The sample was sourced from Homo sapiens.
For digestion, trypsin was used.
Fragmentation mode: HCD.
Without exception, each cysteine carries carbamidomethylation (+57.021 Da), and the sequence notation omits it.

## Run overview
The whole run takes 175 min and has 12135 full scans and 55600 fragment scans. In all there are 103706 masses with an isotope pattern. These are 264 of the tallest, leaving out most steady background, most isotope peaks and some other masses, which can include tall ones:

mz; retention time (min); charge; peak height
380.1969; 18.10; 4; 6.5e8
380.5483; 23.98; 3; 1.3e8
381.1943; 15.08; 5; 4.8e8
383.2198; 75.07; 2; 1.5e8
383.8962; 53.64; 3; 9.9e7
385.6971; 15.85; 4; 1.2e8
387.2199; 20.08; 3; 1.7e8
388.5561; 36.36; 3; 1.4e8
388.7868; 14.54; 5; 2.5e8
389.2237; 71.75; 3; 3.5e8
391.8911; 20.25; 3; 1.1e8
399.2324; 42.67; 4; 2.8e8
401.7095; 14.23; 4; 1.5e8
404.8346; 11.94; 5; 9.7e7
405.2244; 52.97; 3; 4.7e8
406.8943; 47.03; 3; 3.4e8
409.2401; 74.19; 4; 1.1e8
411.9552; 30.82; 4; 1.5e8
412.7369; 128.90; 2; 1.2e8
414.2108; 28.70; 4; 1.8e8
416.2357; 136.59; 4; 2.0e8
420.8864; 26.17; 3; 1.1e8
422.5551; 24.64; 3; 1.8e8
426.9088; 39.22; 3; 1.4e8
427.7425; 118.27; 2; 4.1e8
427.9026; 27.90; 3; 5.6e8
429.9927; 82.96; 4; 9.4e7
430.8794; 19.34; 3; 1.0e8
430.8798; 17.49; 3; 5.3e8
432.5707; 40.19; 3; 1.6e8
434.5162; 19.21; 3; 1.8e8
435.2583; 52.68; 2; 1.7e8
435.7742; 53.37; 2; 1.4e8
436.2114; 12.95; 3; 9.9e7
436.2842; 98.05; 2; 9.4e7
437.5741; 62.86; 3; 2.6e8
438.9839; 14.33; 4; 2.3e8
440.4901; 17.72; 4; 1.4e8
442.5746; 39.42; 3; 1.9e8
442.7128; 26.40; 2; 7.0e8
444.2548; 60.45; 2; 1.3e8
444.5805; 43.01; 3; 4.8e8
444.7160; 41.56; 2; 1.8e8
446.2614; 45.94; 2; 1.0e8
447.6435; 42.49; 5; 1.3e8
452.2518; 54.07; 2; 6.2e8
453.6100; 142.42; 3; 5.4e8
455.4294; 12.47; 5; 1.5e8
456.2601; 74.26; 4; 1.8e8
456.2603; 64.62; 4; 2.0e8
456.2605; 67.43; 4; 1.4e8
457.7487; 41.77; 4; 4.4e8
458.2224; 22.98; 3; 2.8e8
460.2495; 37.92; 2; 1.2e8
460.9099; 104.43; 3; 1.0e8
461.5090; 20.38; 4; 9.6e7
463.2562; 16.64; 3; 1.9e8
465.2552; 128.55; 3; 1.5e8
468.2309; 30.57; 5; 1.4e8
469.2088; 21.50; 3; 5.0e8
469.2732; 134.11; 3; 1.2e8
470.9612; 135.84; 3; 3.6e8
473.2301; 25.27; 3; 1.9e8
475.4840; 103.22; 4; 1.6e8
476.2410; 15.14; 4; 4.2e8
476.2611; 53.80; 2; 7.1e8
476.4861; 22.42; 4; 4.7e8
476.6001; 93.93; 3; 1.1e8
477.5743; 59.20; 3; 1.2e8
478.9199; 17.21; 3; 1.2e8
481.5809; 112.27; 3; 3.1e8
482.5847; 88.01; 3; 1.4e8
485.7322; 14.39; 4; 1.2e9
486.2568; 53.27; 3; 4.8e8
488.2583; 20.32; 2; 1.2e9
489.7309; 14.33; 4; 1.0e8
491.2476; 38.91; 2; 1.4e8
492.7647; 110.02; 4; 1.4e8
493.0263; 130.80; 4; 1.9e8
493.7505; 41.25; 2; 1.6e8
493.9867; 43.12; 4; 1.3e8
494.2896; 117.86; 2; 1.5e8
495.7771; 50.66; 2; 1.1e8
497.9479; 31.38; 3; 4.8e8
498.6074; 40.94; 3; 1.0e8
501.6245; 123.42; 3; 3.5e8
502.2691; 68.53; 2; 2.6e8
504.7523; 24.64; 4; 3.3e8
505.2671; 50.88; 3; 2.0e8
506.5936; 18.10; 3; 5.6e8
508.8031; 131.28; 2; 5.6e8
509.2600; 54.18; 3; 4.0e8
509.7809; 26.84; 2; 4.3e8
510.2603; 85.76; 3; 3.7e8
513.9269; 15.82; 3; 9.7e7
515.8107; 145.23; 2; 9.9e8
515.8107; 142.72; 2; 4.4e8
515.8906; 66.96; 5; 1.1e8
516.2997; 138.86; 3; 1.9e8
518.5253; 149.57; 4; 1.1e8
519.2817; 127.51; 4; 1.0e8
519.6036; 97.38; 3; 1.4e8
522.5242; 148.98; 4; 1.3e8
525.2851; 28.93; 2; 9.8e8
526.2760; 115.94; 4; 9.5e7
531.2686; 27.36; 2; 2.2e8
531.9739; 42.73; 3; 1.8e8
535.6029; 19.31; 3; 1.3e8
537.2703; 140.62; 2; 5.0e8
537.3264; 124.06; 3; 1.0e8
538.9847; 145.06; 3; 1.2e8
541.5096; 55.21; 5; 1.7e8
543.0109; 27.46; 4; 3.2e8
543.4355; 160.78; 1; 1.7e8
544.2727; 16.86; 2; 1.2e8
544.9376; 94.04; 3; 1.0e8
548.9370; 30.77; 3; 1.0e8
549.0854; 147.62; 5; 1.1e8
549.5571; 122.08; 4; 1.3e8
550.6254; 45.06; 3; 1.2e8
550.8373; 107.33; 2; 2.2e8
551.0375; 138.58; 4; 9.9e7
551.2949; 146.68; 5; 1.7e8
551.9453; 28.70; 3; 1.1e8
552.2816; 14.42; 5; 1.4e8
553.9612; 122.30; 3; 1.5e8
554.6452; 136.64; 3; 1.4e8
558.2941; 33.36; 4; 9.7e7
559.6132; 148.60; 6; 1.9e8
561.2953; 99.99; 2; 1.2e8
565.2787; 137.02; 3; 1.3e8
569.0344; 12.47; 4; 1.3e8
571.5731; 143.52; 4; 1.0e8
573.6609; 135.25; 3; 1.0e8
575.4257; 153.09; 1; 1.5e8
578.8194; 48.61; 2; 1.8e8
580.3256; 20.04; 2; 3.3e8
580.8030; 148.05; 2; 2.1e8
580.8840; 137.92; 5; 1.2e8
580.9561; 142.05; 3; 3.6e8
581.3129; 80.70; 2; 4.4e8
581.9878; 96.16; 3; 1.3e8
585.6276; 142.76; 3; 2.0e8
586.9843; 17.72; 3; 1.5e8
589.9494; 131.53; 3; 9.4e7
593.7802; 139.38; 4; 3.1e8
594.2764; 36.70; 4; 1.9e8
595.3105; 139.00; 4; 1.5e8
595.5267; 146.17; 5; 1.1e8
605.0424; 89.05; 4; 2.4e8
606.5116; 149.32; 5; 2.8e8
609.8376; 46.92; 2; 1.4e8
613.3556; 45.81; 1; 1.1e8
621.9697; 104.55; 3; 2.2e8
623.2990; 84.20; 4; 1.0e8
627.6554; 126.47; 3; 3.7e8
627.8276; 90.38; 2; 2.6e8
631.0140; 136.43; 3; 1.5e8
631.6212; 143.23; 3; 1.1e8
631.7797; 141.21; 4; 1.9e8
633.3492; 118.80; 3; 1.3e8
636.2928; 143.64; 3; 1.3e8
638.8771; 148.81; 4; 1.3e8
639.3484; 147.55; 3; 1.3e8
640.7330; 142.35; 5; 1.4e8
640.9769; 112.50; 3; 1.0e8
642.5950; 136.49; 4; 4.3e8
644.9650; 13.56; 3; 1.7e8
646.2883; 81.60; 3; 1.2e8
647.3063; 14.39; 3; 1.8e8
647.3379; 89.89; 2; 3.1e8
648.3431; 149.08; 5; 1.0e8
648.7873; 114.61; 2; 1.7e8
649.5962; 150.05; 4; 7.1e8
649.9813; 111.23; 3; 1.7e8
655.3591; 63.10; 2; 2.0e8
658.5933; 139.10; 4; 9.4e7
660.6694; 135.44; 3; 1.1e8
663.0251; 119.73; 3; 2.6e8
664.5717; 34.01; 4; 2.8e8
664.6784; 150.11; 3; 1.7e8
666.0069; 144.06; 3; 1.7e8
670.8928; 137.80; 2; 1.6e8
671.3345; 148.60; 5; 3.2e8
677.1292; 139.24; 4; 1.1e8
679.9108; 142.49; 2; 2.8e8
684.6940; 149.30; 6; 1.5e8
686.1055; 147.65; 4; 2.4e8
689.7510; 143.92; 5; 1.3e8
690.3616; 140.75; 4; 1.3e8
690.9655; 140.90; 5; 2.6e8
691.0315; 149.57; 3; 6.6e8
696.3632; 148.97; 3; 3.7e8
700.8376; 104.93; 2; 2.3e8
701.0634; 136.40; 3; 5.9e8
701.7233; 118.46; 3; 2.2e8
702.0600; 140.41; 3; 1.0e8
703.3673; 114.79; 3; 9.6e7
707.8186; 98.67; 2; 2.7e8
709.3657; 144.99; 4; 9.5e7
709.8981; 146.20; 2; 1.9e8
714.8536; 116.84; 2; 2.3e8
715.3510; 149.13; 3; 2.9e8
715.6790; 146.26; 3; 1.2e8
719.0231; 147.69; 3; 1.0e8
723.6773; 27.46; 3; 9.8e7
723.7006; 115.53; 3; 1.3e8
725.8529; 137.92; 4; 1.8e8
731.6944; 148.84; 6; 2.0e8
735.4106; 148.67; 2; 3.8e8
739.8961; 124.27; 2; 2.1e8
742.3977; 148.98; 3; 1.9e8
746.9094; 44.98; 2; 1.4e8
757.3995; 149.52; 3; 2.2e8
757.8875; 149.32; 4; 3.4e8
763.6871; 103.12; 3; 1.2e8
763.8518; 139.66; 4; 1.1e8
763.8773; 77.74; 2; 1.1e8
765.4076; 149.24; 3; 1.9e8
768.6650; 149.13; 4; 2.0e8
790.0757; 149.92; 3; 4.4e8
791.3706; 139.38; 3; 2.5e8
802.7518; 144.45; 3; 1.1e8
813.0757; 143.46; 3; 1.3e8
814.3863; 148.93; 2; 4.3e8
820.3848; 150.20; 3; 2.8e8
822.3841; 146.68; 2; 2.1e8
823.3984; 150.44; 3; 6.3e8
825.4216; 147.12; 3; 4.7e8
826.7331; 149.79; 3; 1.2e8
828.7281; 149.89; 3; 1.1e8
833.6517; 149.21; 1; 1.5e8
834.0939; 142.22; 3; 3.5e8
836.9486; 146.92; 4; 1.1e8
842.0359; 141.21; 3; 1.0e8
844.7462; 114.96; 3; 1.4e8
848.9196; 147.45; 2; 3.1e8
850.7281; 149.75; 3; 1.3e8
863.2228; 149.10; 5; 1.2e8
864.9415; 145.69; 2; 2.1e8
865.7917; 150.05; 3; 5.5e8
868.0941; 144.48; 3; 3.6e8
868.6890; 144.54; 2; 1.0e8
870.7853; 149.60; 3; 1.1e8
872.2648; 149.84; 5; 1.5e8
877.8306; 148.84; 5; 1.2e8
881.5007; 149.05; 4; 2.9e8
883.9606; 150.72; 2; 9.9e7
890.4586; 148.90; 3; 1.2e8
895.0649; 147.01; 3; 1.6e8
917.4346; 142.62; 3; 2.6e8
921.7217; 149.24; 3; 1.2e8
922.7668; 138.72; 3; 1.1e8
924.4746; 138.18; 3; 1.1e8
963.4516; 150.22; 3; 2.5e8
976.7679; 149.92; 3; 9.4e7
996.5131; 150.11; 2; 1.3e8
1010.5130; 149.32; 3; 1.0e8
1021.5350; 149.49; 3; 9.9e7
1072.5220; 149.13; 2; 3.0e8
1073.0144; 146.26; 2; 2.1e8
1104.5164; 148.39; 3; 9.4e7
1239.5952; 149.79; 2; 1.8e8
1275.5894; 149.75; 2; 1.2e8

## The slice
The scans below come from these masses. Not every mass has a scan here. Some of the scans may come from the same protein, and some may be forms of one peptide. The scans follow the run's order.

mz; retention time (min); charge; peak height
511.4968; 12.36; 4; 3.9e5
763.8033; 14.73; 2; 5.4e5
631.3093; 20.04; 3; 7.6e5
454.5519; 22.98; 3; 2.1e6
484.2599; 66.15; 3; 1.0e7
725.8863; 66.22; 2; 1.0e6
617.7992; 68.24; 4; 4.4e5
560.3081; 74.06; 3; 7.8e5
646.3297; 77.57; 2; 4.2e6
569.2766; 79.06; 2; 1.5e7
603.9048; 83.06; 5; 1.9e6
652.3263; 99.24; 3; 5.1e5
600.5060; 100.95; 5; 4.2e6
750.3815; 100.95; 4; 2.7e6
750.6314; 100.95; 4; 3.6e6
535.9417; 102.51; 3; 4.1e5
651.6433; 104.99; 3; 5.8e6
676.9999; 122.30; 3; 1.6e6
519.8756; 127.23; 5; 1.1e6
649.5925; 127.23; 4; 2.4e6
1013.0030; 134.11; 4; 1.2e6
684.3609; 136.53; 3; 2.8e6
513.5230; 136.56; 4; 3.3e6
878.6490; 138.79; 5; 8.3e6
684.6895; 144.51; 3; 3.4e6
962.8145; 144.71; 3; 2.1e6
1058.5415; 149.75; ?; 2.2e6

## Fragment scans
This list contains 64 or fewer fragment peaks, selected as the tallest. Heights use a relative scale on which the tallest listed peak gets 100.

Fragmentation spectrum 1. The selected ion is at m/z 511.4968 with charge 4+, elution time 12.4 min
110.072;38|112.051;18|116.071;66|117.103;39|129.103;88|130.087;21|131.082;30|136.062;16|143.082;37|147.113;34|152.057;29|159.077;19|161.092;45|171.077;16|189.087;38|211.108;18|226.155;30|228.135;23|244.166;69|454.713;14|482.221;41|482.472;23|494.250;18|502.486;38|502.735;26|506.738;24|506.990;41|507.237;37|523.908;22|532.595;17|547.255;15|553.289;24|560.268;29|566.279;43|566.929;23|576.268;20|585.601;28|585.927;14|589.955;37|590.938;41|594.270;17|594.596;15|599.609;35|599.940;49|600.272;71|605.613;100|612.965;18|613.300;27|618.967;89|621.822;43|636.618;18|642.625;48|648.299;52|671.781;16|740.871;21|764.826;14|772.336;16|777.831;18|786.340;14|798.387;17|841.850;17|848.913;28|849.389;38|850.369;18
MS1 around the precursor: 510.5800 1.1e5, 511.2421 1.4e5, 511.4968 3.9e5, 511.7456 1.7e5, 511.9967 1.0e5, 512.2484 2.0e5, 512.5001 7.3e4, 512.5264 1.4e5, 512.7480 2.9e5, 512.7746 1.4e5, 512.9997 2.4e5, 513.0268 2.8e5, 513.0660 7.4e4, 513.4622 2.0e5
Peak annotations: y1 +K = 147.113 | y9++ = 553.289 | y10++ +H = 621.822 | y12++ +TH = 740.871 | y12+++ = 494.250 | y13++ +D = 798.387 | y13+++ = 532.595 | y14++ +T = 848.913 | y14+++ = 566.279 | y15+++ +A = 589.955 | y16+++ +S = 618.967 | b2 +ST = 189.087 | y1-H2O = 129.103 | y1-NH3 = 130.087 | b2-H2O = 171.077 | a2 = 161.092 | p-H2O++++ = 506.990 | p-NH3++++ = 507.237 | imm H = 110.072
Call: STSATDTHHVEMARERSK
Match confidence: fairly confident
Source protein: Branched-chain alpha-ketoacid dehydrogenase kinase (BCKDK, O14874)

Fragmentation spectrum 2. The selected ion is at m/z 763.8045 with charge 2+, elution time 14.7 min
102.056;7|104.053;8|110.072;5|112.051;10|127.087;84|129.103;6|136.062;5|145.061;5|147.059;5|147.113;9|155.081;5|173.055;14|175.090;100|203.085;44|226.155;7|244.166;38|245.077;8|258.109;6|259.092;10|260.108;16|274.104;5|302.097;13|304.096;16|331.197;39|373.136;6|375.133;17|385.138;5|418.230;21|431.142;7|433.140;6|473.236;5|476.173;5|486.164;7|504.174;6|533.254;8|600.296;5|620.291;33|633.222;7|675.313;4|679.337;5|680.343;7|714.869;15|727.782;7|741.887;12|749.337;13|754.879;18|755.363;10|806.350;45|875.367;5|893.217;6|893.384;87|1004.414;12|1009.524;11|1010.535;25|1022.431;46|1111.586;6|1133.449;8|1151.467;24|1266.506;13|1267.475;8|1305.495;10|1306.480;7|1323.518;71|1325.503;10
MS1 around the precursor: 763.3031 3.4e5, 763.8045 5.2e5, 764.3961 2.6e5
Peak annotations: y1 +K = 147.113 | y2 +P = 244.166 | y3 +S = 331.197 | y4 +S = 418.230 | y5 +D = 533.254 | y6 +S = 620.291 | y7 +E = 749.337 | y8 +G = 806.350 | y9 +S = 893.384 | y10 +E = 1022.431 | y11 +E = 1151.467 | y12 +D = 1266.506 | y13 +G = 1323.518 | y14++ +M = 727.782 | b2 +AM = 203.085 | b3 +G = 260.108 | b4 +D = 375.133 | b5 +E = 504.174 | b6 +E = 633.222 | y1-H2O = 129.103 | y2-H2O = 226.155 | y9-H2O = 875.367 | y10-H2O = 1004.414 | y11-H2O = 1133.449 | y13-H2O = 1305.495 | y13-NH3 = 1306.480 | b5-H2O = 486.164 | a2 = 175.090 | internal-SG = 145.061 | internal-GD = 173.055 | internal-DE = 245.077 | internal-EE = 259.092 | internal-ESG = 274.104 | internal-GDE = 302.097 | internal-MGD = 304.096 | internal-GDEE = 431.142 | internal-MGDE = 433.140 | imm E = 102.056 | imm M = 104.053
Call: AMGDEESGESDSSPK as its M+1 isotope
Match confidence: confident
Source protein: Disks large-associated protein 2 (DLGAP2, Q9P1A6)

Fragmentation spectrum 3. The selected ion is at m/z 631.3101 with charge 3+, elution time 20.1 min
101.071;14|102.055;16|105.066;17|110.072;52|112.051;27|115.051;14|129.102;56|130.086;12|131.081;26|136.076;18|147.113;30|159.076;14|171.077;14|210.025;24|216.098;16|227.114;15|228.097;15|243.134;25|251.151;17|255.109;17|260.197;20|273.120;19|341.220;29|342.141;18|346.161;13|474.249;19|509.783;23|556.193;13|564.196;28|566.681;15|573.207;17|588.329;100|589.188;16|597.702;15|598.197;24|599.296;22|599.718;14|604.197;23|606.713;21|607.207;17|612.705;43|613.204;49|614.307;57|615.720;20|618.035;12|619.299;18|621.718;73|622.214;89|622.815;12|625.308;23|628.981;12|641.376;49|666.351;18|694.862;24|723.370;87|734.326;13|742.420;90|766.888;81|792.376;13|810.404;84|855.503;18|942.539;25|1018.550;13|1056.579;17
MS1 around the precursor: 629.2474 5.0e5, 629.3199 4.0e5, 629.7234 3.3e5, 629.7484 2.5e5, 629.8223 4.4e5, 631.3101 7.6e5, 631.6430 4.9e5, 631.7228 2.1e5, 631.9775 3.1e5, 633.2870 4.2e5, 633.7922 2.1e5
Peak annotations: y1 +K = 147.113 | y3 +PP = 341.220 | y6 +GSR = 641.376 | y7 +T = 742.420 | y8 +L = 855.503 | y9 +S = 942.539 | y10 +N = 1056.579 | y13++ +SST = 666.351 | y14++ +G = 694.862 | y15++ +G = 723.370 | y16++ +S = 766.888 | y17++ +S = 810.404 | b2 +GG = 115.051 | b4 +GT = 273.120 | y1-H2O = 129.102 | y1-NH3 = 130.086 | b4-H2O = 255.109 | b5-H2O = 342.141 | p-H2O+++ = 625.308 | internal-GGT = 216.098
Call: GGGTSSGGSSTNSLTGSRPPK
Match confidence: confident
Source protein: Early estrogen-induced gene 1 protein (EEIG1, Q5T9C2)

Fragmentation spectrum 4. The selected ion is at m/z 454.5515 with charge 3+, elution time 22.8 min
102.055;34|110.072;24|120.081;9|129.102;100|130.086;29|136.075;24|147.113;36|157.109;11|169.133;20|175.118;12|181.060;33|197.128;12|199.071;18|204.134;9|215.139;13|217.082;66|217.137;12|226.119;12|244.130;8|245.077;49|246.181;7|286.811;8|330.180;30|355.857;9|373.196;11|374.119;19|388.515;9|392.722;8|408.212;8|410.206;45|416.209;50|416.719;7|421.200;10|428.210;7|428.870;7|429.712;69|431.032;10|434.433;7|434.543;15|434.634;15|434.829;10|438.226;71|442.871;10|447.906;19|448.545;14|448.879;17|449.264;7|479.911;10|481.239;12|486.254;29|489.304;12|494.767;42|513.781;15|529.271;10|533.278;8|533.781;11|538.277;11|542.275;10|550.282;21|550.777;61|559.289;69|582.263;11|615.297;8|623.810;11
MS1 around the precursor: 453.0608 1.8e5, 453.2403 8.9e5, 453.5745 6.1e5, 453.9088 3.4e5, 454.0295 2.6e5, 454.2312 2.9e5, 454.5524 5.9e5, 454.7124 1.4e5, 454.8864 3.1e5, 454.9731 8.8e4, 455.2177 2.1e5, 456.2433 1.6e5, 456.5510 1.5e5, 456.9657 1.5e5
Peak annotations: y1 +R = 175.118 | y6++ = 438.226 | y7++ +I = 494.767 | y7+++ = 330.180 | y8++ +E = 559.289 | y8+++ = 373.196 | y9++ +E = 623.810 | y9+++ = 416.209 | b2 +DE = 245.077 | b3 +E = 374.119 | y1-H2O = 157.109 | y6-NH3++ = 429.712 | y7-NH3++ = 486.254 | y8-H2O++ = 550.282 | y8-NH3++ = 550.777 | y9-NH3++ = 615.297 | a2 = 217.082 | p-H2O+++ = 448.545 | p-NH3+++ = 448.879 | imm E = 102.055
Call: DEEIPCRRMR
Match confidence: confident
Source protein: Disks large-associated protein 2 (DLGAP2, Q9P1A6)

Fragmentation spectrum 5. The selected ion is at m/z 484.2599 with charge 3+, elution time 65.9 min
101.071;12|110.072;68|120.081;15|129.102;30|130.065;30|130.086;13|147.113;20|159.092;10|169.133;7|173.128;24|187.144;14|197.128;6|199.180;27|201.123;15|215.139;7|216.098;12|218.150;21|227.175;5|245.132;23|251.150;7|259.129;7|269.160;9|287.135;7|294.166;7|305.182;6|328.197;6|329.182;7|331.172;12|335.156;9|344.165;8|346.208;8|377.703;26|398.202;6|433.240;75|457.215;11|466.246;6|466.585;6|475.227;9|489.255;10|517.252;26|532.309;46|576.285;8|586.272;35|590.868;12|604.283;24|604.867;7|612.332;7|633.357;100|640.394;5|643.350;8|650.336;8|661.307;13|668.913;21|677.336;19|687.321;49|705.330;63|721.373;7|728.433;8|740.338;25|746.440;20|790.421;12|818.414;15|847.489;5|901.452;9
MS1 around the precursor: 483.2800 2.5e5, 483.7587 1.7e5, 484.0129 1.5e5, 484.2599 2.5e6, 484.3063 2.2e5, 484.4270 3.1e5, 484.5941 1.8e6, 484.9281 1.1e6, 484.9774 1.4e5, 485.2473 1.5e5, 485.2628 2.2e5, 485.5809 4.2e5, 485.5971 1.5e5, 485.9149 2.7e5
Peak annotations: y1 +K = 147.113 | y2 +A = 218.150 | y3 +Q = 346.208 | y4 +S = 433.240 | y5 +V = 532.309 | y6 +T = 633.357 | y7 +L = 746.440 | y8 +T = 847.489 | b3 +RSS = 331.172 | b4 +W = 517.252 | b4++ = 259.129 | b5 +S = 604.283 | b6 +T = 705.330 | b7 +L = 818.414 | y1-H2O = 129.102 | y1-NH3 = 130.086 | y2-NH3 = 201.123 | y3-H2O = 328.197 | y3-NH3 = 329.182 | y7-H2O = 728.433 | b5-H2O = 586.272 | b6-H2O = 687.321 | b6-H2O++ = 344.165 | b8-H2O = 901.452 | a4 = 489.255 | a5 = 576.285 | a6 = 677.336 | a7 = 790.421 | internal-TL-CO = 187.144 | internal-TL-H2O = 197.128 | internal-TL = 215.139 | internal-SQ = 216.098 | internal-SQA = 287.135 | imm Q = 101.071 | imm W = 159.092
Call: RSSWSTLTVSQAK
Match confidence: confident
Source protein: Disks large-associated protein 2 (DLGAP2, Q9P1A6)

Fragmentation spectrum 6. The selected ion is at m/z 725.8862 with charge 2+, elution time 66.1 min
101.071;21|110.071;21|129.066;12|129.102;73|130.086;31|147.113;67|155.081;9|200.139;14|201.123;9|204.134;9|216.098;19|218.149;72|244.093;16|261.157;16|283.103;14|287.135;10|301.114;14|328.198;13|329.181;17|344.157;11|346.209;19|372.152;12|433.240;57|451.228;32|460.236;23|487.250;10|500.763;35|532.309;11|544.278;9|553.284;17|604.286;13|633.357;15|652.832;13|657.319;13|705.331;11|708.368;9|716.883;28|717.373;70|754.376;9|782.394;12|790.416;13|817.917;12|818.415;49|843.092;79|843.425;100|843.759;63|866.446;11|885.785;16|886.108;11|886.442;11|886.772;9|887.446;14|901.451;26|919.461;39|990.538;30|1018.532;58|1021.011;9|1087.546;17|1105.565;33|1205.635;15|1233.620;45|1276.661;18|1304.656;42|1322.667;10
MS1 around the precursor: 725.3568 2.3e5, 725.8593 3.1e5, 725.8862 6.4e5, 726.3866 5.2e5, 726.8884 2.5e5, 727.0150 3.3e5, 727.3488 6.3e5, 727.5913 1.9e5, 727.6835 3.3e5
The same neutral mass as scan 5, in a different charge state and at about the same time. The peaks in common include scan 5's b6, b7, y1, y2, y3, y4, y5 and y6.
Peak annotations: y1 +K = 147.113 | y2 +A = 218.149 | y3 +Q = 346.209 | y4 +S = 433.240 | y5 +V = 532.309 | y6 +T = 633.357 | b5 = 604.286 | b6 +T = 705.331 | b7 +L = 818.415 | b8 +T = 919.461 | b8++ = 460.236 | b9 +V = 1018.532 | b10 +S = 1105.565 | b10++ = 553.284 | b11 +Q = 1233.620 | b12 +A = 1304.656 | b12++ = 652.832 | y1-H2O = 129.102 | y1-NH3 = 130.086 | y2-H2O = 200.139 | y2-NH3 = 201.123 | y3-H2O = 328.198 | y3-NH3 = 329.181 | y12-H2O = 1276.661 | b8-H2O = 901.451 | b8-H2O++ = 451.228 | b9-H2O++ = 500.763 | b10-H2O = 1087.546 | b10-H2O++ = 544.278 | a7 = 790.416 | a9 = 990.538 | a11 = 1205.635 | p-H2O++ = 716.883 | p-NH3++ = 717.373 | internal-SQ = 216.098 | internal-SQA = 287.135 | imm Q = 101.071
Call: RSSWSTLTVSQAK
Match confidence: confident
Source protein: Disks large-associated protein 2 (DLGAP2, Q9P1A6)

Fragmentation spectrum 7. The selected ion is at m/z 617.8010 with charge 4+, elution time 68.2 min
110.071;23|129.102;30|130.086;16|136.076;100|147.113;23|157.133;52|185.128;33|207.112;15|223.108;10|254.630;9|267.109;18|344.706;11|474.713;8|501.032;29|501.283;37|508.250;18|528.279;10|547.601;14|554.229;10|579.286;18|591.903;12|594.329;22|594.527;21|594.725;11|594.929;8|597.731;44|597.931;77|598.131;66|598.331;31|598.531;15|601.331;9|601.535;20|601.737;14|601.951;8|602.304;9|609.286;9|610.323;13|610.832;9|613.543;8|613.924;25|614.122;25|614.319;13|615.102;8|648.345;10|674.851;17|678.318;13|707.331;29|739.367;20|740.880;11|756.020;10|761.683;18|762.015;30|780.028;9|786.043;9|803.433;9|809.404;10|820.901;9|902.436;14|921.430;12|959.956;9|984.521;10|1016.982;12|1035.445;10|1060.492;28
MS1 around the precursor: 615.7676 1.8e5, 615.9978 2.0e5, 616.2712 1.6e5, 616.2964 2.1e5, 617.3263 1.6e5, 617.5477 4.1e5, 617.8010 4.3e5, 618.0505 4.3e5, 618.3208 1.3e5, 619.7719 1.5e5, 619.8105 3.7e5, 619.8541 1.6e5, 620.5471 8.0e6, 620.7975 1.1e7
Peak annotations: y1 +K = 147.113 | y5++ = 344.706 | y6 +D = 803.433 | y11++ = 740.880 | y12++ +H = 809.404 | y14++ +GE = 902.436 | y15++ +D = 959.956 | y16++ +N = 1016.982 | y16+++ = 678.318 | y17++ +S = 1060.492 | y17+++ = 707.331 | y18+++ +Y = 761.683 | b2 +LA = 185.128 | y1-H2O = 129.102 | y1-NH3 = 130.086 | a2 = 157.133 | imm H = 110.071 | imm Y = 136.076 | y18+++ isotope = 762.015
Call: LAYSNDGEHWTVYQDEKQRK as its M+1 isotope
Match confidence: fairly confident
Source protein: EGF-like repeat and discoidin I-like domain-containing protein 3 (EDIL3, O43854)

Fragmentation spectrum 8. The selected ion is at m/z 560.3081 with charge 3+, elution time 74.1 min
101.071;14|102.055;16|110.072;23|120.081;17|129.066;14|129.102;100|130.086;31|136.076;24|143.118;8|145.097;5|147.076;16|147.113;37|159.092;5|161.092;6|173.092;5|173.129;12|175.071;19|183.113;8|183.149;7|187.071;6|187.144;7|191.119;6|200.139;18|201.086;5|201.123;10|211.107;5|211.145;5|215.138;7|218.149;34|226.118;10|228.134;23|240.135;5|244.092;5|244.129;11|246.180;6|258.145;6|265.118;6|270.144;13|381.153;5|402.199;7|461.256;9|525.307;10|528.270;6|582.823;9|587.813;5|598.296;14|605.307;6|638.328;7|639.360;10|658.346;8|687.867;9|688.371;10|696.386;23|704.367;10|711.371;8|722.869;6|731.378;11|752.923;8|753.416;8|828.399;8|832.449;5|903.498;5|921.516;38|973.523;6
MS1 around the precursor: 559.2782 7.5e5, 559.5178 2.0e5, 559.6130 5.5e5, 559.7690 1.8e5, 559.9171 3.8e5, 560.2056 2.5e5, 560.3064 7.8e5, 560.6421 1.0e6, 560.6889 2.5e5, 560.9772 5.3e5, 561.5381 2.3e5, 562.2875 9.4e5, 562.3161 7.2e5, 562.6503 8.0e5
Peak annotations: y1 +K = 147.113 | y2 +A = 218.149 | y5 +HQD = 598.296 | y6 +L = 711.371 | y8 +PL = 921.516 | y8++ = 461.256 | y9++ +K = 525.307 | y10++ +D = 582.823 | y11++ +L = 639.360 | y12++ +N = 696.386 | y13++ +L = 752.923 | b2 +SS = 175.071 | b4 +LN = 402.199 | b13++ = 731.378 | y1-H2O = 129.102 | y1-NH3 = 130.086 | y2-H2O = 200.139 | y2-NH3 = 201.123 | y8-H2O = 903.498 | y12-NH3++ = 687.867 | b3-H2O = 270.144 | b13-NH3++ = 722.869 | a2 = 147.076 | internal-PL-CO = 183.149 | internal-DA = 187.071 | internal-PL = 211.145 | internal-LN = 228.134 | internal-QD = 244.092 | internal-DK = 244.129 | internal-HQD = 381.153 | internal-PLLHQD = 704.367 | imm Q = 101.071 | imm H = 110.072 | y12-NH3++ isotope = 688.371
Call: SSLNLDKPLLHQDAK
Match confidence: confident
Source protein: Disks large-associated protein 2 (DLGAP2, Q9P1A6)

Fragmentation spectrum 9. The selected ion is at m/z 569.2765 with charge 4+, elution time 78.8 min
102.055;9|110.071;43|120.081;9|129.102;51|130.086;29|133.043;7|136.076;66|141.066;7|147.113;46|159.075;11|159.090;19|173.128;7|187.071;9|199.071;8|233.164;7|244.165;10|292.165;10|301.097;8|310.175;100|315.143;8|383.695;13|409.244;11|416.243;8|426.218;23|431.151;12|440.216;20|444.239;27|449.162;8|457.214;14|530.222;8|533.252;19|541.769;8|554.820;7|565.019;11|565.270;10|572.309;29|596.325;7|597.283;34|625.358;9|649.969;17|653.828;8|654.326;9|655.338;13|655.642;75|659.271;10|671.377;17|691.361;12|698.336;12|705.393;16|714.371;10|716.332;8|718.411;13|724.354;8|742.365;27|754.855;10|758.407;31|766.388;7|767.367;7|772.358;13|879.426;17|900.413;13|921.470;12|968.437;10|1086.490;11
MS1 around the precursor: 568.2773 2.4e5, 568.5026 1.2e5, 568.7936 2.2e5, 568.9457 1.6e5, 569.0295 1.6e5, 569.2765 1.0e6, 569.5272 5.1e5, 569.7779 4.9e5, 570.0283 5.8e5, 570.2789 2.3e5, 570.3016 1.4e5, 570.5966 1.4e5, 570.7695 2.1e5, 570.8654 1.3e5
Peak annotations: y1 +K = 147.113 | y2 +Y = 310.175 | y6 = 766.388 | y6++ = 383.695 | y8 +SD = 968.437 | y11++ +WQL = 698.336 | b4 = 444.239 | b6 +PN = 655.338 | b7 +S = 742.365 | b8 +H = 879.426 | b8++ = 440.216 | b9++ +W = 533.252 | b10++ +Q = 597.283 | b11++ +L = 653.828 | b13++ +SD = 754.855 | b15+++ +AN = 565.270 | b17+++ +RD = 655.642 | y1-H2O = 129.102 | y1-NH3 = 130.086 | y2-H2O = 292.165 | b7-H2O = 724.354 | a4 = 416.243 | a7 = 714.371 | p-NH3++++ = 565.019 | internal-DA-CO = 159.075 | internal-DA = 187.071 | internal-WQ = 315.143 | internal-DANR = 457.214 | imm H = 110.071 | imm Y = 136.076 | imm W = 159.090 | b11++ isotope = 654.326
Call: RMGVPNSHWQLSDANRDYK
Match confidence: confident
Source protein: Phosphatidylinositol-3,5-bisphosphate 3-phosphatase MTMR6 (MTMR6, Q9Y217)
Probable co-eluting peptide: ESYSVYVYK [z=2] - y3 = 409.244 | y4 = 572.309 | y5 = 671.377 | y6 = 758.407 | y7 = 921.470

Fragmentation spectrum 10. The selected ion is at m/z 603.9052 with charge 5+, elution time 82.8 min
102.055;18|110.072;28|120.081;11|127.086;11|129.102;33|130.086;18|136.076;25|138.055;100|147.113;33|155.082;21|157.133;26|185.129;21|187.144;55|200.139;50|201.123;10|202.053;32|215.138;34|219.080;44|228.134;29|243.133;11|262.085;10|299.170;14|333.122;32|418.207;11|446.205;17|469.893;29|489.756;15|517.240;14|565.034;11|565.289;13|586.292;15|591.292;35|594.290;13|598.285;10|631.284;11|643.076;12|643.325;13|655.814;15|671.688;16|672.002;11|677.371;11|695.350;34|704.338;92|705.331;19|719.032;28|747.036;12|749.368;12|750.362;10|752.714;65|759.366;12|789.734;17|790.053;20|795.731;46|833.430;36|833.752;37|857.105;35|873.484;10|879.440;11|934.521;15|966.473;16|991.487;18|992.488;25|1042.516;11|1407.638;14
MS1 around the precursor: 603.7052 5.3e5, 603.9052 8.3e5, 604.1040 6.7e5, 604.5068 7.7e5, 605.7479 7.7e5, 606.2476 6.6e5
Peak annotations: y1 +K = 147.113 | y8 = 879.440 | y9 +S = 966.473 | y11++ +SQ = 591.292 | y12++ +E = 655.814 | y13++ +P = 704.338 | y13+++ = 469.893 | y18+++ = 671.688 | y19++ +A = 1042.516 | y19+++ = 695.350 | y20+++ +A = 719.032 | y21+++ +T = 752.714 | y22+++ +E = 795.731 | y23+++ +L = 833.430 | y24+++ +A = 857.105 | b2 +AM(+15.99) = 219.080 | b3 +N = 333.122 | b4 +L = 446.205 | b5 +A = 517.240 | b7 +LE = 759.366 | y1-H2O = 129.102 | y1-NH3 = 130.086 | b2-CH4SO = 155.082 | internal-LA-CO = 157.133 | internal-LA = 185.129 | internal-NL-CO = 200.139 | internal-LE-CO = 215.138 | internal-NL = 228.134 | internal-LE = 243.133 | internal-M(+15.99)N = 262.085 | internal-NLA = 299.170 | imm E = 102.055 | imm H = 110.072
Call: AM(+15.99)NLALETAAAQRHLPESQSSSVRTSDK as its M+1 isotope
Match confidence: confident
Source protein: Disks large-associated protein 2 (DLGAP2, Q9P1A6)

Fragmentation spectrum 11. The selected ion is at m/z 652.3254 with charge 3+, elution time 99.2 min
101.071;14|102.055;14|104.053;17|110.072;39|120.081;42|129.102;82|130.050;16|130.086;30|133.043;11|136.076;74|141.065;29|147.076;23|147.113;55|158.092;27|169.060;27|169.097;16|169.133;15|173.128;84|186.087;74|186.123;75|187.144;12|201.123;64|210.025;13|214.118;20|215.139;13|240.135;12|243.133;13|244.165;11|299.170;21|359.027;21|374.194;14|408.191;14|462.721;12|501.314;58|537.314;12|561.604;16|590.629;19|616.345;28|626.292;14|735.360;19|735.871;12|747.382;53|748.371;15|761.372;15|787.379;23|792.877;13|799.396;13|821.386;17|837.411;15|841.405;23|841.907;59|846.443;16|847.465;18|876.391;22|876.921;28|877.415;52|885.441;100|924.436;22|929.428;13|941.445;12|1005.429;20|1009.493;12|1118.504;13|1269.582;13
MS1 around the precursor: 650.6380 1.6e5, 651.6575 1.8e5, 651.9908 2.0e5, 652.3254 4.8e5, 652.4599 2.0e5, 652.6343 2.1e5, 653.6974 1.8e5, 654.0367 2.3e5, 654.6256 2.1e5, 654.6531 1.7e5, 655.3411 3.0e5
Peak annotations: y1 +K = 147.113 | y2 +P = 244.165 | y4 +TR = 501.314 | y5 +D = 616.345 | y6 +M = 747.382 | y6++ = 374.194 | y7 +V = 846.443 | y12++ = 787.379 | y14++ +PV = 885.441 | y14+++ = 590.629 | b2 +AN = 186.087 | y1-H2O = 129.102 | y1-NH3 = 130.086 | y14-NH3++ = 876.921 | b2-NH3 = 169.060 | b8-NH3 = 929.428 | a2 = 158.092 | internal-PVNRYM = 761.372 | imm M = 104.053 | imm Y = 136.076 | y14-NH3++ isotope = 877.415
Call: ANPVNRYMYVMDTRPK
Match confidence: confident
Source protein: Phosphatidylinositol-3,5-bisphosphate 3-phosphatase MTMR6 (MTMR6, Q9Y217)

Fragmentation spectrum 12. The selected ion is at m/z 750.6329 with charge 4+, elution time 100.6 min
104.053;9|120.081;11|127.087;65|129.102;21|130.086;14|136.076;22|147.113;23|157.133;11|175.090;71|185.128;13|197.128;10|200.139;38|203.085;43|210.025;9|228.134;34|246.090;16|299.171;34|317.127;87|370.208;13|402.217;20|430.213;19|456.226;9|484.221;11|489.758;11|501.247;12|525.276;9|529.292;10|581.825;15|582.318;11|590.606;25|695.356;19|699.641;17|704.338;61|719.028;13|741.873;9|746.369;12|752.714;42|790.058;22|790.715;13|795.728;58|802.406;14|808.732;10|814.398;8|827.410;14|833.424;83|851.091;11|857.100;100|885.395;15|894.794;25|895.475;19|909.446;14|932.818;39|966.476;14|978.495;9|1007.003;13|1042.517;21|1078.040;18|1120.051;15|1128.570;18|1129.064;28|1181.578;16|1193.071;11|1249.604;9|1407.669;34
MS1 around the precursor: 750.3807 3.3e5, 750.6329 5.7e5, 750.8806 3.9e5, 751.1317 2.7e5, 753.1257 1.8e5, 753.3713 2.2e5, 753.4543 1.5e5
Peak annotations: y1 +K = 147.113 | y3++ +SD = 175.090 | y9 = 966.476 | y11 +SQ = 1181.578 | y13 +PE = 1407.669 | y13++ = 704.338 | y18++ = 1007.003 | y19++ +A = 1042.517 | y19+++ = 695.356 | y20++ +A = 1078.040 | y20+++ = 719.028 | y21++ +T = 1128.570 | y21+++ = 752.714 | y22++ +E = 1193.071 | y22+++ = 795.728 | y23+++ +L = 833.424 | y24+++ +A = 857.100 | y25+++ +L = 894.794 | y26+++ +N = 932.818 | b2 +AM = 203.085 | b3 +N = 317.127 | b4 +L = 430.213 | b5 +A = 501.247 | y1-H2O = 129.102 | y1-NH3 = 130.086 | y21-NH3++ = 1120.051 | b5-NH3 = 484.221 | a4 = 402.217 | internal-LA-CO = 157.133 | internal-LA = 185.128 | internal-NL-CO = 200.139 | internal-NL = 228.134 | internal-MN = 246.090 | internal-NLA = 299.171 | imm M = 104.053 | y21++ isotope = 1129.064
Call: AMNLALETAAAQRHLPESQSSSVRTSDK as its M+1 isotope
Match confidence: confident
Source protein: Disks large-associated protein 2 (DLGAP2, Q9P1A6)

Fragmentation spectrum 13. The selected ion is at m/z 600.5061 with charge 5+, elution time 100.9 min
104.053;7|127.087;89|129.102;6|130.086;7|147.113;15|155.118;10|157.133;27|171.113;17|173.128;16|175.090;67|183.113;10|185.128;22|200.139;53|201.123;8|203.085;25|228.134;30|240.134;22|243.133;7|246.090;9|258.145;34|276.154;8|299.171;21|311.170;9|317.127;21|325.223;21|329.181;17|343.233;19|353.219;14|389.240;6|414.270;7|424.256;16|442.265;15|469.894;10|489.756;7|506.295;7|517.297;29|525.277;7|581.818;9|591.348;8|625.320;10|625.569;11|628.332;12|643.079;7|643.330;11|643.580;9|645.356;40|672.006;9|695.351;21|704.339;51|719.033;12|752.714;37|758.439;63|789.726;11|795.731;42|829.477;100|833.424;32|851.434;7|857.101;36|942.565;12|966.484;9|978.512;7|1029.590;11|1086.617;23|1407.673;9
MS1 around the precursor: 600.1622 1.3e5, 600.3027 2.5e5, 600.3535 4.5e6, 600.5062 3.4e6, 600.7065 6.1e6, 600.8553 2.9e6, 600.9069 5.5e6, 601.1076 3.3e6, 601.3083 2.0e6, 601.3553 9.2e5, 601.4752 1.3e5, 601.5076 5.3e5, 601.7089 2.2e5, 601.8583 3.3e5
Peak annotations: y1 +K = 147.113 | y3++ +SD = 175.090 | y9 = 966.484 | y13 = 1407.673 | y13++ = 704.339 | y13+++ = 469.894 | y19+++ = 695.351 | y20+++ +A = 719.033 | y21+++ +T = 752.714 | y22+++ +E = 795.731 | y23+++ +L = 833.424 | y24+++ +A = 857.101 | b2 +AM = 203.085 | b3 +N = 317.127 | y1-H2O = 129.102 | y1-NH3 = 130.086 | internal-NLA = 299.171 | imm M = 104.053
Call: AMNLALETAAAQRHLPESQSSSVRTSDK
Match confidence: fairly confident
Source protein: Disks large-associated protein 2 (DLGAP2, Q9P1A6)

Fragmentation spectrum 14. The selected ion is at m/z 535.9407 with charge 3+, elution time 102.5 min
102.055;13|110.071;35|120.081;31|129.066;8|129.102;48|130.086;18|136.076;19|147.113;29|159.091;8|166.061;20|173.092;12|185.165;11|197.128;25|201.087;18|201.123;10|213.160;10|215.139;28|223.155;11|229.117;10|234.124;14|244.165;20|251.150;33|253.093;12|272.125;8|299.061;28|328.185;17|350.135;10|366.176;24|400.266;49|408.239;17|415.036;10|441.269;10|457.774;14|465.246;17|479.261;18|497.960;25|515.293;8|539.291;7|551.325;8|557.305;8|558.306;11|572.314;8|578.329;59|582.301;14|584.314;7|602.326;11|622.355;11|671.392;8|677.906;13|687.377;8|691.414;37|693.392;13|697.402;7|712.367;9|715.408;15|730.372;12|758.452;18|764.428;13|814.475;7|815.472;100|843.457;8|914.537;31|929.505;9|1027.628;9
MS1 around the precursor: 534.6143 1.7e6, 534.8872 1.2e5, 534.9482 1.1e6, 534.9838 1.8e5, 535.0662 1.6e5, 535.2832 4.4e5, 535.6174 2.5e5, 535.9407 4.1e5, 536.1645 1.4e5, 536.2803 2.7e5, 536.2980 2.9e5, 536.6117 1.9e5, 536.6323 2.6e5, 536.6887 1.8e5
Peak annotations: y1 +K = 147.113 | y3 +PR = 400.266 | y4 +D = 515.293 | y5 +S = 602.326 | y6 +L = 715.408 | y7 +V = 814.475 | y8 +D = 929.505 | y10++ +AY = 582.301 | y1-H2O = 129.102 | y1-NH3 = 130.086 | y5-H2O = 584.314 | y6-H2O = 697.402 | y13-NH3++ = 730.372 | a1 = 102.055 | a2 = 215.139 | internal-AEA = 272.125 | internal-DVL = 328.185 | internal-AYD = 350.135 | imm Y = 136.076
Call: EIAEAYDVLSDPRK
Match confidence: confident
Source protein: DnaJ homolog subfamily B member 1 (DNAJB1, P25685)

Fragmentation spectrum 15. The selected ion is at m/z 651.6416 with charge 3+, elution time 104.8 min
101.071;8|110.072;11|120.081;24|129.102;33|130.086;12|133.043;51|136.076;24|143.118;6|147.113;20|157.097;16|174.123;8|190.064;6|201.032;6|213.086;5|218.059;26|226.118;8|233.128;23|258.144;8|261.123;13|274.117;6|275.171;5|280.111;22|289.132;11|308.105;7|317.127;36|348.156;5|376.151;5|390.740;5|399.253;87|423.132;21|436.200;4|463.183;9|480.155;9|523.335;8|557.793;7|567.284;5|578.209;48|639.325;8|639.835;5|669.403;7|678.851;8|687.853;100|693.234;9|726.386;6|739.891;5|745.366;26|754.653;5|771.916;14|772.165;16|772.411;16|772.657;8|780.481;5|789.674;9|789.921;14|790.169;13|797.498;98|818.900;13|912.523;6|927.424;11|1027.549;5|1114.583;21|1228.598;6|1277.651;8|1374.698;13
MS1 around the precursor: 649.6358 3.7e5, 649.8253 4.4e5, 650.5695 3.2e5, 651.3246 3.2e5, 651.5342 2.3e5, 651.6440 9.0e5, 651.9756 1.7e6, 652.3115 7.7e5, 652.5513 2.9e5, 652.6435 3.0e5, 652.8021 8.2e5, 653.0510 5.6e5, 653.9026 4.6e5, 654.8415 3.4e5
Peak annotations: y1 +K = 147.113 | y2 +Q = 275.171 | y7 = 797.498 | y7++ = 399.253 | y8 +D = 912.523 | y9 +D = 1027.549 | y10 +S = 1114.583 | y10++ = 557.793 | y11 +Y = 1277.651 | y11++ = 639.325 | y12 +P = 1374.698 | y12++ = 687.853 | y13++ +D = 745.366 | y14++ +F = 818.900 | y16++ +GC = 927.424 | b2 +VG = 157.097 | b3 +C = 317.127 | y1-NH3 = 130.086 | y2-NH3 = 258.144 | y7-NH3++ = 390.740 | y12-H2O++ = 678.851 | a2 = 129.102 | a3 = 289.132 | internal-GC-CO = 190.064 | internal-DP = 213.086 | internal-GC = 218.059 | internal-PY-CO = 233.128 | internal-PY = 261.123 | internal-CF-CO = 280.111 | internal-CF = 308.105 | internal-PYS = 348.156 | internal-DPY = 376.151 | internal-CFD = 423.132 | internal-DPYS = 463.183 | internal-GCFD = 480.155 | internal-PRLGV = 523.335 | internal-PYSDD = 578.209 | imm Q = 101.071 | imm F = 120.081 | imm C(cam) = 133.043 | imm Y = 136.076
Call: VGCFDPYSDDPRLGVQK
Match confidence: confident
Source protein: Lethal(2) giant larvae protein homolog 1 (LLGL1, Q15334)

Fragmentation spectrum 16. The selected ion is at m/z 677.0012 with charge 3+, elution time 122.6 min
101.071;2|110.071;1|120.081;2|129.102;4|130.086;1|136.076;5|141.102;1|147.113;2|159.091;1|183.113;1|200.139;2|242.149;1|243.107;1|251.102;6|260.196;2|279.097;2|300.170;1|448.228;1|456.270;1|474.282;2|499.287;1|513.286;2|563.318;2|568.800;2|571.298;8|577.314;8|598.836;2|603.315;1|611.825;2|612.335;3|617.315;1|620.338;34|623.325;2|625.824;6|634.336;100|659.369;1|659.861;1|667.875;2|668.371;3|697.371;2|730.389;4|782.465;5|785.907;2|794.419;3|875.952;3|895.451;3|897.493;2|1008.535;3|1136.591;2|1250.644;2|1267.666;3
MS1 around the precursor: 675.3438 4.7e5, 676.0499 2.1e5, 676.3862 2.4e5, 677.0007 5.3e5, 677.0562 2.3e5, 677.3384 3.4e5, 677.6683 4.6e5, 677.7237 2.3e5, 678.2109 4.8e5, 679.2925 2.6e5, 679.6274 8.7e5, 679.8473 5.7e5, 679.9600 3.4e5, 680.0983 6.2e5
Peak annotations: y1 +K = 147.113 | y2 +I = 260.196 | y12++ = 623.325 | y14++ +TL = 730.389 | y15++ +Q = 794.419 | y16++ +Y = 875.952 | b2 +DY = 279.097 | y1-H2O = 129.102 | y1-NH3 = 130.086 | y15-NH3++ = 785.907 | a2 = 251.102 | imm Q = 101.071 | imm Y = 136.076
Call: DYYQTLGLARGASDEEIK
Match confidence: fairly confident
Source protein: DnaJ homolog subfamily B member 1 (DNAJB1, P25685)

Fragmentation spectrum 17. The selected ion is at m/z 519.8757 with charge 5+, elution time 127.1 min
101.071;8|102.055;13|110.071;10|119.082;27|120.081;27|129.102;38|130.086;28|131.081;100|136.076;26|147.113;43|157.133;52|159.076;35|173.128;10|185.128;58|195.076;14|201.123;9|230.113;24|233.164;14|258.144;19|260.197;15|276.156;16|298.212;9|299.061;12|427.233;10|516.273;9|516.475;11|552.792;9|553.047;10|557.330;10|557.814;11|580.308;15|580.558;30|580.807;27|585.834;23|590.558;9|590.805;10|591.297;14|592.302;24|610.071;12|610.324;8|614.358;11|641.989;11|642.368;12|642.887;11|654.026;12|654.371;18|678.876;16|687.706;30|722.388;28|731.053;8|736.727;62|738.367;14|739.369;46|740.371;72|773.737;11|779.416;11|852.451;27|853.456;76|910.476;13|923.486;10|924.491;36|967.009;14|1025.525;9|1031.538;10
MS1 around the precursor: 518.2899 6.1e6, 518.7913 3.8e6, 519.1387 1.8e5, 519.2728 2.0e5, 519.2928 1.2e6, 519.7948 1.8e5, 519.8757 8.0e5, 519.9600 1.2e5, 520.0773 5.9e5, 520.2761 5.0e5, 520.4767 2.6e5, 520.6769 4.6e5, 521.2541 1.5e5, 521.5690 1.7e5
Peak annotations: y1 +K = 147.113 | y2 +E = 276.156 | y5 +PAL = 557.330 | y11++ = 585.834 | y17+++ = 654.026 | y18+++ +T = 687.706 | y19+++ +F = 736.727 | y20+++ +Q = 779.416 | b2 +SA = 159.076 | y1-H2O = 129.102 | y1-NH3 = 130.086 | y2-H2O = 258.144 | a2 = 131.081 | p-H2O^5 = 516.273 | p-NH3^5 = 516.475 | imm Q = 101.071 | imm E = 102.055 | imm H = 110.071 | imm F = 120.081 | imm Y = 136.076
Call: SATQFTGRYHYLGGRFVPPALEK
Match confidence: confident
Source protein: NAD(P)H-hydrate epimerase (NAXE, Q8NCW5)

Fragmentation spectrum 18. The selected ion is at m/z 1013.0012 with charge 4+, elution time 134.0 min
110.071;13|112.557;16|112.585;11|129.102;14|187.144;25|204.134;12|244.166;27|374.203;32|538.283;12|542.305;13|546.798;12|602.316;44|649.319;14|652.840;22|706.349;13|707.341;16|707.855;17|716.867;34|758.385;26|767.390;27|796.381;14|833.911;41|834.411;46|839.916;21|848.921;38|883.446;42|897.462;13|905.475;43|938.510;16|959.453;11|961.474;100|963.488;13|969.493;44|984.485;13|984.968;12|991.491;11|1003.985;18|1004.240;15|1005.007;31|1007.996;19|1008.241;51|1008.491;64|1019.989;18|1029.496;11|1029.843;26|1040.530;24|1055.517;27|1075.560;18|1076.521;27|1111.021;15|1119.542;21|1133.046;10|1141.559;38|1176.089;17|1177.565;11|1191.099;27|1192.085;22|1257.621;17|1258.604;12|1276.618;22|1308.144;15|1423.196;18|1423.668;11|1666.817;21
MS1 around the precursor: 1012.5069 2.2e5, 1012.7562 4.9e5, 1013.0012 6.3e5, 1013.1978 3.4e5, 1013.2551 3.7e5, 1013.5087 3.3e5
Peak annotations: y2 +PK = 244.166 | y9 = 961.474 | y12 +SLD = 1276.618 | y13++ +H = 707.341 | y16 +PVG = 1666.817 | y16++ = 833.911 | y17++ +V = 883.446 | y19++ +SD = 984.485 | y20++ +A = 1019.989 | y21++ +A = 1055.517 | y22++ +Q = 1119.542 | y23++ +L = 1176.089 | y24++ +Y = 1257.621 | y25++ +T = 1308.144 | y28+++ +QTQ = 991.491 | b5 = 542.305 | b9 = 938.510 | b10 +H = 1075.560 | b10++ = 538.283 | b11++ +Q = 602.316 | b12++ +T = 652.840 | b13++ +Q = 716.867 | b14++ +T = 767.390 | b15++ +Y = 848.921 | b16++ +L = 905.475 | b17++ +Q = 969.493 | b18++ +A = 1005.007 | b19++ +A = 1040.530 | b21++ +SD = 1141.559 | b22++ +V = 1191.099 | y1-H2O = 129.102 | y12-H2O = 1258.604 | y22-NH3++ = 1111.021 | b13-H2O++ = 707.855 | b14-H2O++ = 758.385 | b15-H2O++ = 839.916 | b21-NH3++ = 1133.046 | p-H2O++++ = 1007.996 | p-NH3++++ = 1008.241 | imm H = 110.071 | y16++ isotope = 834.411 | p-NH3++++ isotope = 1008.491
Call: SIGQRPLGEHQTQTYLQAASDVPVGHSLDPAANYNSPK as its M+2 isotope
Match confidence: confident
Source protein: Disks large-associated protein 2 (DLGAP2, Q9P1A6)

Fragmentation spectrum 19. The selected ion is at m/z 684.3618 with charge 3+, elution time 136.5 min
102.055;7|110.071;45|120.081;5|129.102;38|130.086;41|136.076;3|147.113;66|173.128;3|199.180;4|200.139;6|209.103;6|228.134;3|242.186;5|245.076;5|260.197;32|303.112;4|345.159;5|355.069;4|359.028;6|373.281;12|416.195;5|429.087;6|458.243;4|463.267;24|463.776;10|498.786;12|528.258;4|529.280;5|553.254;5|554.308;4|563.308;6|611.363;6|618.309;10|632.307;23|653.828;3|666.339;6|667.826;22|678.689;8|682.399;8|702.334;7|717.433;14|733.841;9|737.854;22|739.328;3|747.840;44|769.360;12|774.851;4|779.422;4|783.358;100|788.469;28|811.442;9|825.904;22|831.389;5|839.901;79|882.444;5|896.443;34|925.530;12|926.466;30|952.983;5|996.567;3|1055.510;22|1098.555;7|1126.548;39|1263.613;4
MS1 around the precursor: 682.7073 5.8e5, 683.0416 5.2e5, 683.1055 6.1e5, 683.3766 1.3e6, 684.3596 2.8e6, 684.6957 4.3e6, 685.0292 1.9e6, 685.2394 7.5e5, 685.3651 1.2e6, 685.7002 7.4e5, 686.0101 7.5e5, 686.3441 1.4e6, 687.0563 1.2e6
Peak annotations: y1 +K = 147.113 | y2 +I = 260.197 | y3 +L = 373.281 | y6 +CAI = 717.433 | y7 +A = 788.469 | y8 +H = 925.530 | y8++ = 463.267 | y9 +A = 996.567 | y9++ = 498.786 | y10++ +E = 563.308 | b2 +NL = 228.134 | b5 +RNL = 611.363 | b6 +A = 682.399 | b7 +E = 811.442 | b8 +D = 926.466 | b9 +E = 1055.510 | b9++ = 528.258 | b10 +A = 1126.548 | b11 +H = 1263.613 | b11++ = 632.307 | b12++ +A = 667.826 | b13++ +C = 747.840 | b14++ +A = 783.358 | b15++ +I = 839.901 | b16++ +L = 896.443 | b17++ +I = 952.983 | y1-H2O = 129.102 | y1-NH3 = 130.086 | y2-H2O = 242.186 | y15-NH3++ = 825.904 | b13-NH3++ = 739.328 | b14-NH3++ = 774.851 | b15-NH3++ = 831.389 | a2 = 200.139 | a10 = 1098.555 | p-NH3+++ = 678.689 | internal-AH = 209.103 | internal-ED = 245.076 | internal-ACA = 303.112 | internal-CAI = 345.159 | internal-ACAI = 416.195 | internal-CAIL = 458.243 | imm E = 102.055 | imm H = 110.071
Call: NLRNLAEDEAHACAILIK
Match confidence: confident
Source protein: Lethal(2) giant larvae protein homolog 1 (LLGL1, Q15334)

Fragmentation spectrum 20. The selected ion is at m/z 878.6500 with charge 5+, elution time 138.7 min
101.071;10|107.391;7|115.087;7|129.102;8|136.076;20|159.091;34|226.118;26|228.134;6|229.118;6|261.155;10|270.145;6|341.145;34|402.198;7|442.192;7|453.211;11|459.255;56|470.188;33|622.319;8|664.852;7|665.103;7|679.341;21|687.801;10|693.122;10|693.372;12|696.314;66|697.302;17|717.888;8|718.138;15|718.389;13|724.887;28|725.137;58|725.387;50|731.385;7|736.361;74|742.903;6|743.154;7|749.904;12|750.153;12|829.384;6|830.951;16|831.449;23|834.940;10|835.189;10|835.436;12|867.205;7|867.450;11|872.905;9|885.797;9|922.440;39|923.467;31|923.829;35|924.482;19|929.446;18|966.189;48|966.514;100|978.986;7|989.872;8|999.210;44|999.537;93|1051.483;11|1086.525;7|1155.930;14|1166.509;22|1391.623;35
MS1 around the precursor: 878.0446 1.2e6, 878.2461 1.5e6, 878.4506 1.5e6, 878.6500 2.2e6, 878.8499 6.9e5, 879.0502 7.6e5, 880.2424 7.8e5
Peak annotations: y3 +GGK = 261.155 | y5 +PT = 459.255 | y6 +Y = 622.319 | y7 +G = 679.341 | y8 +G = 736.361 | y9 +W = 922.440 | y10 +E = 1051.483 | y11 +D = 1166.509 | y13 +PQ = 1391.623 | y13++ = 696.314 | b4 = 402.198 | b13++ = 731.385 | b15++ +AK = 830.951 | b22+++ = 831.449 | b23+++ +Y = 885.797 | b26+++ +LQV = 999.210 | y1-H2O = 129.102 | y9-NH3++ = 453.211 | y13-NH3++ = 687.801 | b3-H2O = 270.145 | internal-PQ = 226.118 | internal-LN = 228.134 | internal-LD = 229.118 | internal-PQD = 341.145 | internal-PQDE = 470.188 | imm Q = 101.071 | imm Y = 136.076 | imm W = 159.091 | b26+++ isotope = 999.537
Call: SSLNLDKPLLHQDAKPALRPCHYLQVPQDEWGGYPTGGK as its M+3 isotope
Match confidence: fairly confident
Source protein: Disks large-associated protein 2 (DLGAP2, Q9P1A6)

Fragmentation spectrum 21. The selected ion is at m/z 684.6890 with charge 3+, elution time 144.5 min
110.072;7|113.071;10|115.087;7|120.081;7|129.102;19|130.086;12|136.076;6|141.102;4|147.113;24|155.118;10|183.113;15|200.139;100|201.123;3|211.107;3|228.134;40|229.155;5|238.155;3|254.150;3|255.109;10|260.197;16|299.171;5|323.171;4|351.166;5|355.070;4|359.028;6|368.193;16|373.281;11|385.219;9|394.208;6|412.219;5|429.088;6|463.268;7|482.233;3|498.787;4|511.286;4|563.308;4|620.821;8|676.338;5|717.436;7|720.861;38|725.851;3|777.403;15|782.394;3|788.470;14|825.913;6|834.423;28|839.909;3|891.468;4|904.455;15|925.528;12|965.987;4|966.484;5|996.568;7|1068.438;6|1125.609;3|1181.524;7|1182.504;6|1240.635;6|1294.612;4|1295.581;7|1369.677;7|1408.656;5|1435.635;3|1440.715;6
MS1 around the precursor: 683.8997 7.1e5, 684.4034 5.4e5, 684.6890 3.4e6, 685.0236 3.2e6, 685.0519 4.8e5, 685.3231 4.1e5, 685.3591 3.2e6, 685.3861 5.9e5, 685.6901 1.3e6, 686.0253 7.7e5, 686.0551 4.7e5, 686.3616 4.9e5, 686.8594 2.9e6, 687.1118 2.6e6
Against scan 19, this peptide measures about 0.98 Da heavier. Shared peaks include scan 19's y3, y6, y7, y8, y8++, y9, y9++ and y10++.
Peak annotations: y1 +K = 147.113 | y2 +I = 260.197 | y3 +L = 373.281 | y6 +CAI = 717.436 | y7 +A = 788.470 | y8 +H = 925.528 | y8++ = 463.268 | y9 +A = 996.568 | y9++ = 498.787 | y10 +E = 1125.609 | y10++ = 563.308 | y11 +D = 1240.635 | y11++ = 620.821 | y12 +E = 1369.677 | y13 +A = 1440.715 | y13++ = 720.861 | y14++ +L = 777.403 | y15++ +N = 834.423 | b2 +NL = 228.134 | b3 +R(+0.98) = 385.219 | y1-H2O = 129.102 | y1-NH3 = 130.086 | y12-H2O++ = 676.338 | y15-NH3++ = 825.913 | y16-NH3++ = 904.455 | b2-NH3 = 211.107 | b3-NH3 = 368.193 | b4-NH3 = 482.233 | a2 = 200.139 | internal-NLA = 299.171 | imm H = 110.072
Call: NLR(+0.98)NLAEDEAHACAILIK
Match confidence: fairly confident
Source protein: Lethal(2) giant larvae protein homolog 1 (LLGL1, Q15334)

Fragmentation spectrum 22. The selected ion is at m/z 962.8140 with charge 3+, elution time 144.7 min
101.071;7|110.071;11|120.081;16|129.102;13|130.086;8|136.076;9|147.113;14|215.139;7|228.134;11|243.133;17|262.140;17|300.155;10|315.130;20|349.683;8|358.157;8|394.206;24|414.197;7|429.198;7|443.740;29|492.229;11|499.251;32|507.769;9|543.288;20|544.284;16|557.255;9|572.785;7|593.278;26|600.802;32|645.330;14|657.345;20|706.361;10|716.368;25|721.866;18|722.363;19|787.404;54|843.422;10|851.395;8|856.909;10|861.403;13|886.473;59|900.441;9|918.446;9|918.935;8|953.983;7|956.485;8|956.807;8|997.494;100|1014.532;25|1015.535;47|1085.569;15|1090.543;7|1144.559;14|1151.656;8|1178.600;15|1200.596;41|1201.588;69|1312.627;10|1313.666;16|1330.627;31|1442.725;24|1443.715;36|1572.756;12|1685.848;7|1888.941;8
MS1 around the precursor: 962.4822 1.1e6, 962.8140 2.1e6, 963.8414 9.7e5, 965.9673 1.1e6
Peak annotations: y1 +K = 147.113 | y2 +D = 262.140 | y4 +TE = 492.229 | y5 +T = 593.278 | y6 +I = 706.361 | y7 +H = 843.422 | y8 +G = 900.441 | y9 +P = 997.494 | y9++ = 499.251 | y10 +F = 1144.559 | y10++ = 572.785 | y11 +G = 1201.588 | y12 +E = 1330.627 | y13 +L = 1443.715 | y13++ = 722.363 | y14 +E = 1572.756 | y15 +L = 1685.848 | b5 = 544.284 | b6 +T = 645.330 | b7 +A = 716.368 | b8 +A = 787.404 | b8++ = 394.206 | b9 +V = 886.473 | b9++ = 443.740 | b10 +Q = 1014.532 | b10++ = 507.769 | b11 +A = 1085.569 | b11++ = 543.288 | b12 +D = 1200.596 | b12++ = 600.802 | b13++ +L = 657.345 | b14 +E = 1442.725 | b14++ = 721.866 | b18 = 1888.941 | b21++ +PGH = 1090.543 | y1-H2O = 129.102 | y1-NH3 = 130.086 | b7-H2O++ = 349.683 | p-H2O+++ = 956.485 | p-NH3+++ = 956.807 | internal-IT = 215.139 | internal-VQ = 228.134 | internal-LE = 243.133 | internal-ADL = 300.155 | internal-QAD = 315.130 | internal-VQAD = 414.197 | internal-ADLE = 429.198 | imm Q = 101.071 | imm H = 110.071 | imm F = 120.081 | b10 isotope = 1015.535
Call: RSNSVTAAVQADLELEGFPGHITTEDK as its M+1 isotope
Match confidence: confident
Source protein: Disks large-associated protein 2 (DLGAP2, Q9P1A6)

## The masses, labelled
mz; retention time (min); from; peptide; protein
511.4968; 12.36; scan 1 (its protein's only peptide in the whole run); STSATDTHHVEMARERSK; BCKDK (rests on one peptide)
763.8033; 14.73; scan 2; AMGDEESGESDSSPK as its M+1 isotope; DLGAP2
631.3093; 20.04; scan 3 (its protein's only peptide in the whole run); GGGTSSGGSSTNSLTGSRPPK; EEIG1 (rests on one peptide)
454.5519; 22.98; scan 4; DEEIPCRRMR; DLGAP2
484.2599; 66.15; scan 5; RSSWSTLTVSQAK; DLGAP2
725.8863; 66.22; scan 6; RSSWSTLTVSQAK; DLGAP2
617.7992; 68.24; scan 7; LAYSNDGEHWTVYQDEKQRK as its M+1 isotope; EDIL3
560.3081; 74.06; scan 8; SSLNLDKPLLHQDAK; DLGAP2
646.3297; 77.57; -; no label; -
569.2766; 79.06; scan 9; RMGVPNSHWQLSDANRDYK; MTMR6
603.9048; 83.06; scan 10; AM(+15.99)NLALETAAAQRHLPESQSSSVRTSDK as its M+1 isotope; DLGAP2
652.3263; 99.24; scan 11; ANPVNRYMYVMDTRPK; MTMR6
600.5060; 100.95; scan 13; AMNLALETAAAQRHLPESQSSSVRTSDK; DLGAP2
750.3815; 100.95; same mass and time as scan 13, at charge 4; AMNLALETAAAQRHLPESQSSSVRTSDK; DLGAP2
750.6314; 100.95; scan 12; AMNLALETAAAQRHLPESQSSSVRTSDK as its M+1 isotope; DLGAP2
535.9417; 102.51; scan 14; EIAEAYDVLSDPRK; DNAJB1
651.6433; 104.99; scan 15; VGCFDPYSDDPRLGVQK; LLGL1
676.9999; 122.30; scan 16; DYYQTLGLARGASDEEIK; DNAJB1
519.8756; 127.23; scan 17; SATQFTGRYHYLGGRFVPPALEK; NAXE
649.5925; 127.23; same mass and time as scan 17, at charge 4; SATQFTGRYHYLGGRFVPPALEK; NAXE
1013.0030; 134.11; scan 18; SIGQRPLGEHQTQTYLQAASDVPVGHSLDPAANYNSPK as its M+2 isotope; DLGAP2
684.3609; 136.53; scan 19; NLRNLAEDEAHACAILIK; LLGL1
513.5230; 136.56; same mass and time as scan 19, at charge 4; NLRNLAEDEAHACAILIK; LLGL1
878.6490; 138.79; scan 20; SSLNLDKPLLHQDAKPALRPCHYLQVPQDEWGGYPTGGK as its M+3 isotope; DLGAP2
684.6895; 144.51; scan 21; NLR(+0.98)NLAEDEAHACAILIK; LLGL1
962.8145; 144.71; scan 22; RSNSVTAAVQADLELEGFPGHITTEDK as its M+1 isotope; DLGAP2
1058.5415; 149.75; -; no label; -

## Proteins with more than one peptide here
- Scans 2, 4, 5, 6, 8, 10, 12, 13, 18, 20 and 22: 8 peptides of Disks large-associated protein 2 (DLGAP2, Q9P1A6). These scans cover residues 367-379, 385-433, 440-454, 469-506, 671-698 and 768-794 of its 1054 residues.
- Scans 9 and 11: 2 peptides of Phosphatidylinositol-3,5-bisphosphate 3-phosphatase MTMR6 (MTMR6, Q9Y217). These scans cover residues 136-154 and 227-242 of its 621 residues.
- Scans 14 and 16: 2 peptides of DnaJ homolog subfamily B member 1 (DNAJB1, P25685). These scans cover residues 4-21 and 47-60 of its 340 residues.
- Scans 15, 19 and 21: 2 peptides of Lethal(2) giant larvae protein homolog 1 (LLGL1, Q15334). These scans cover residues 503-519 and 1047-1064 of its 1064 residues.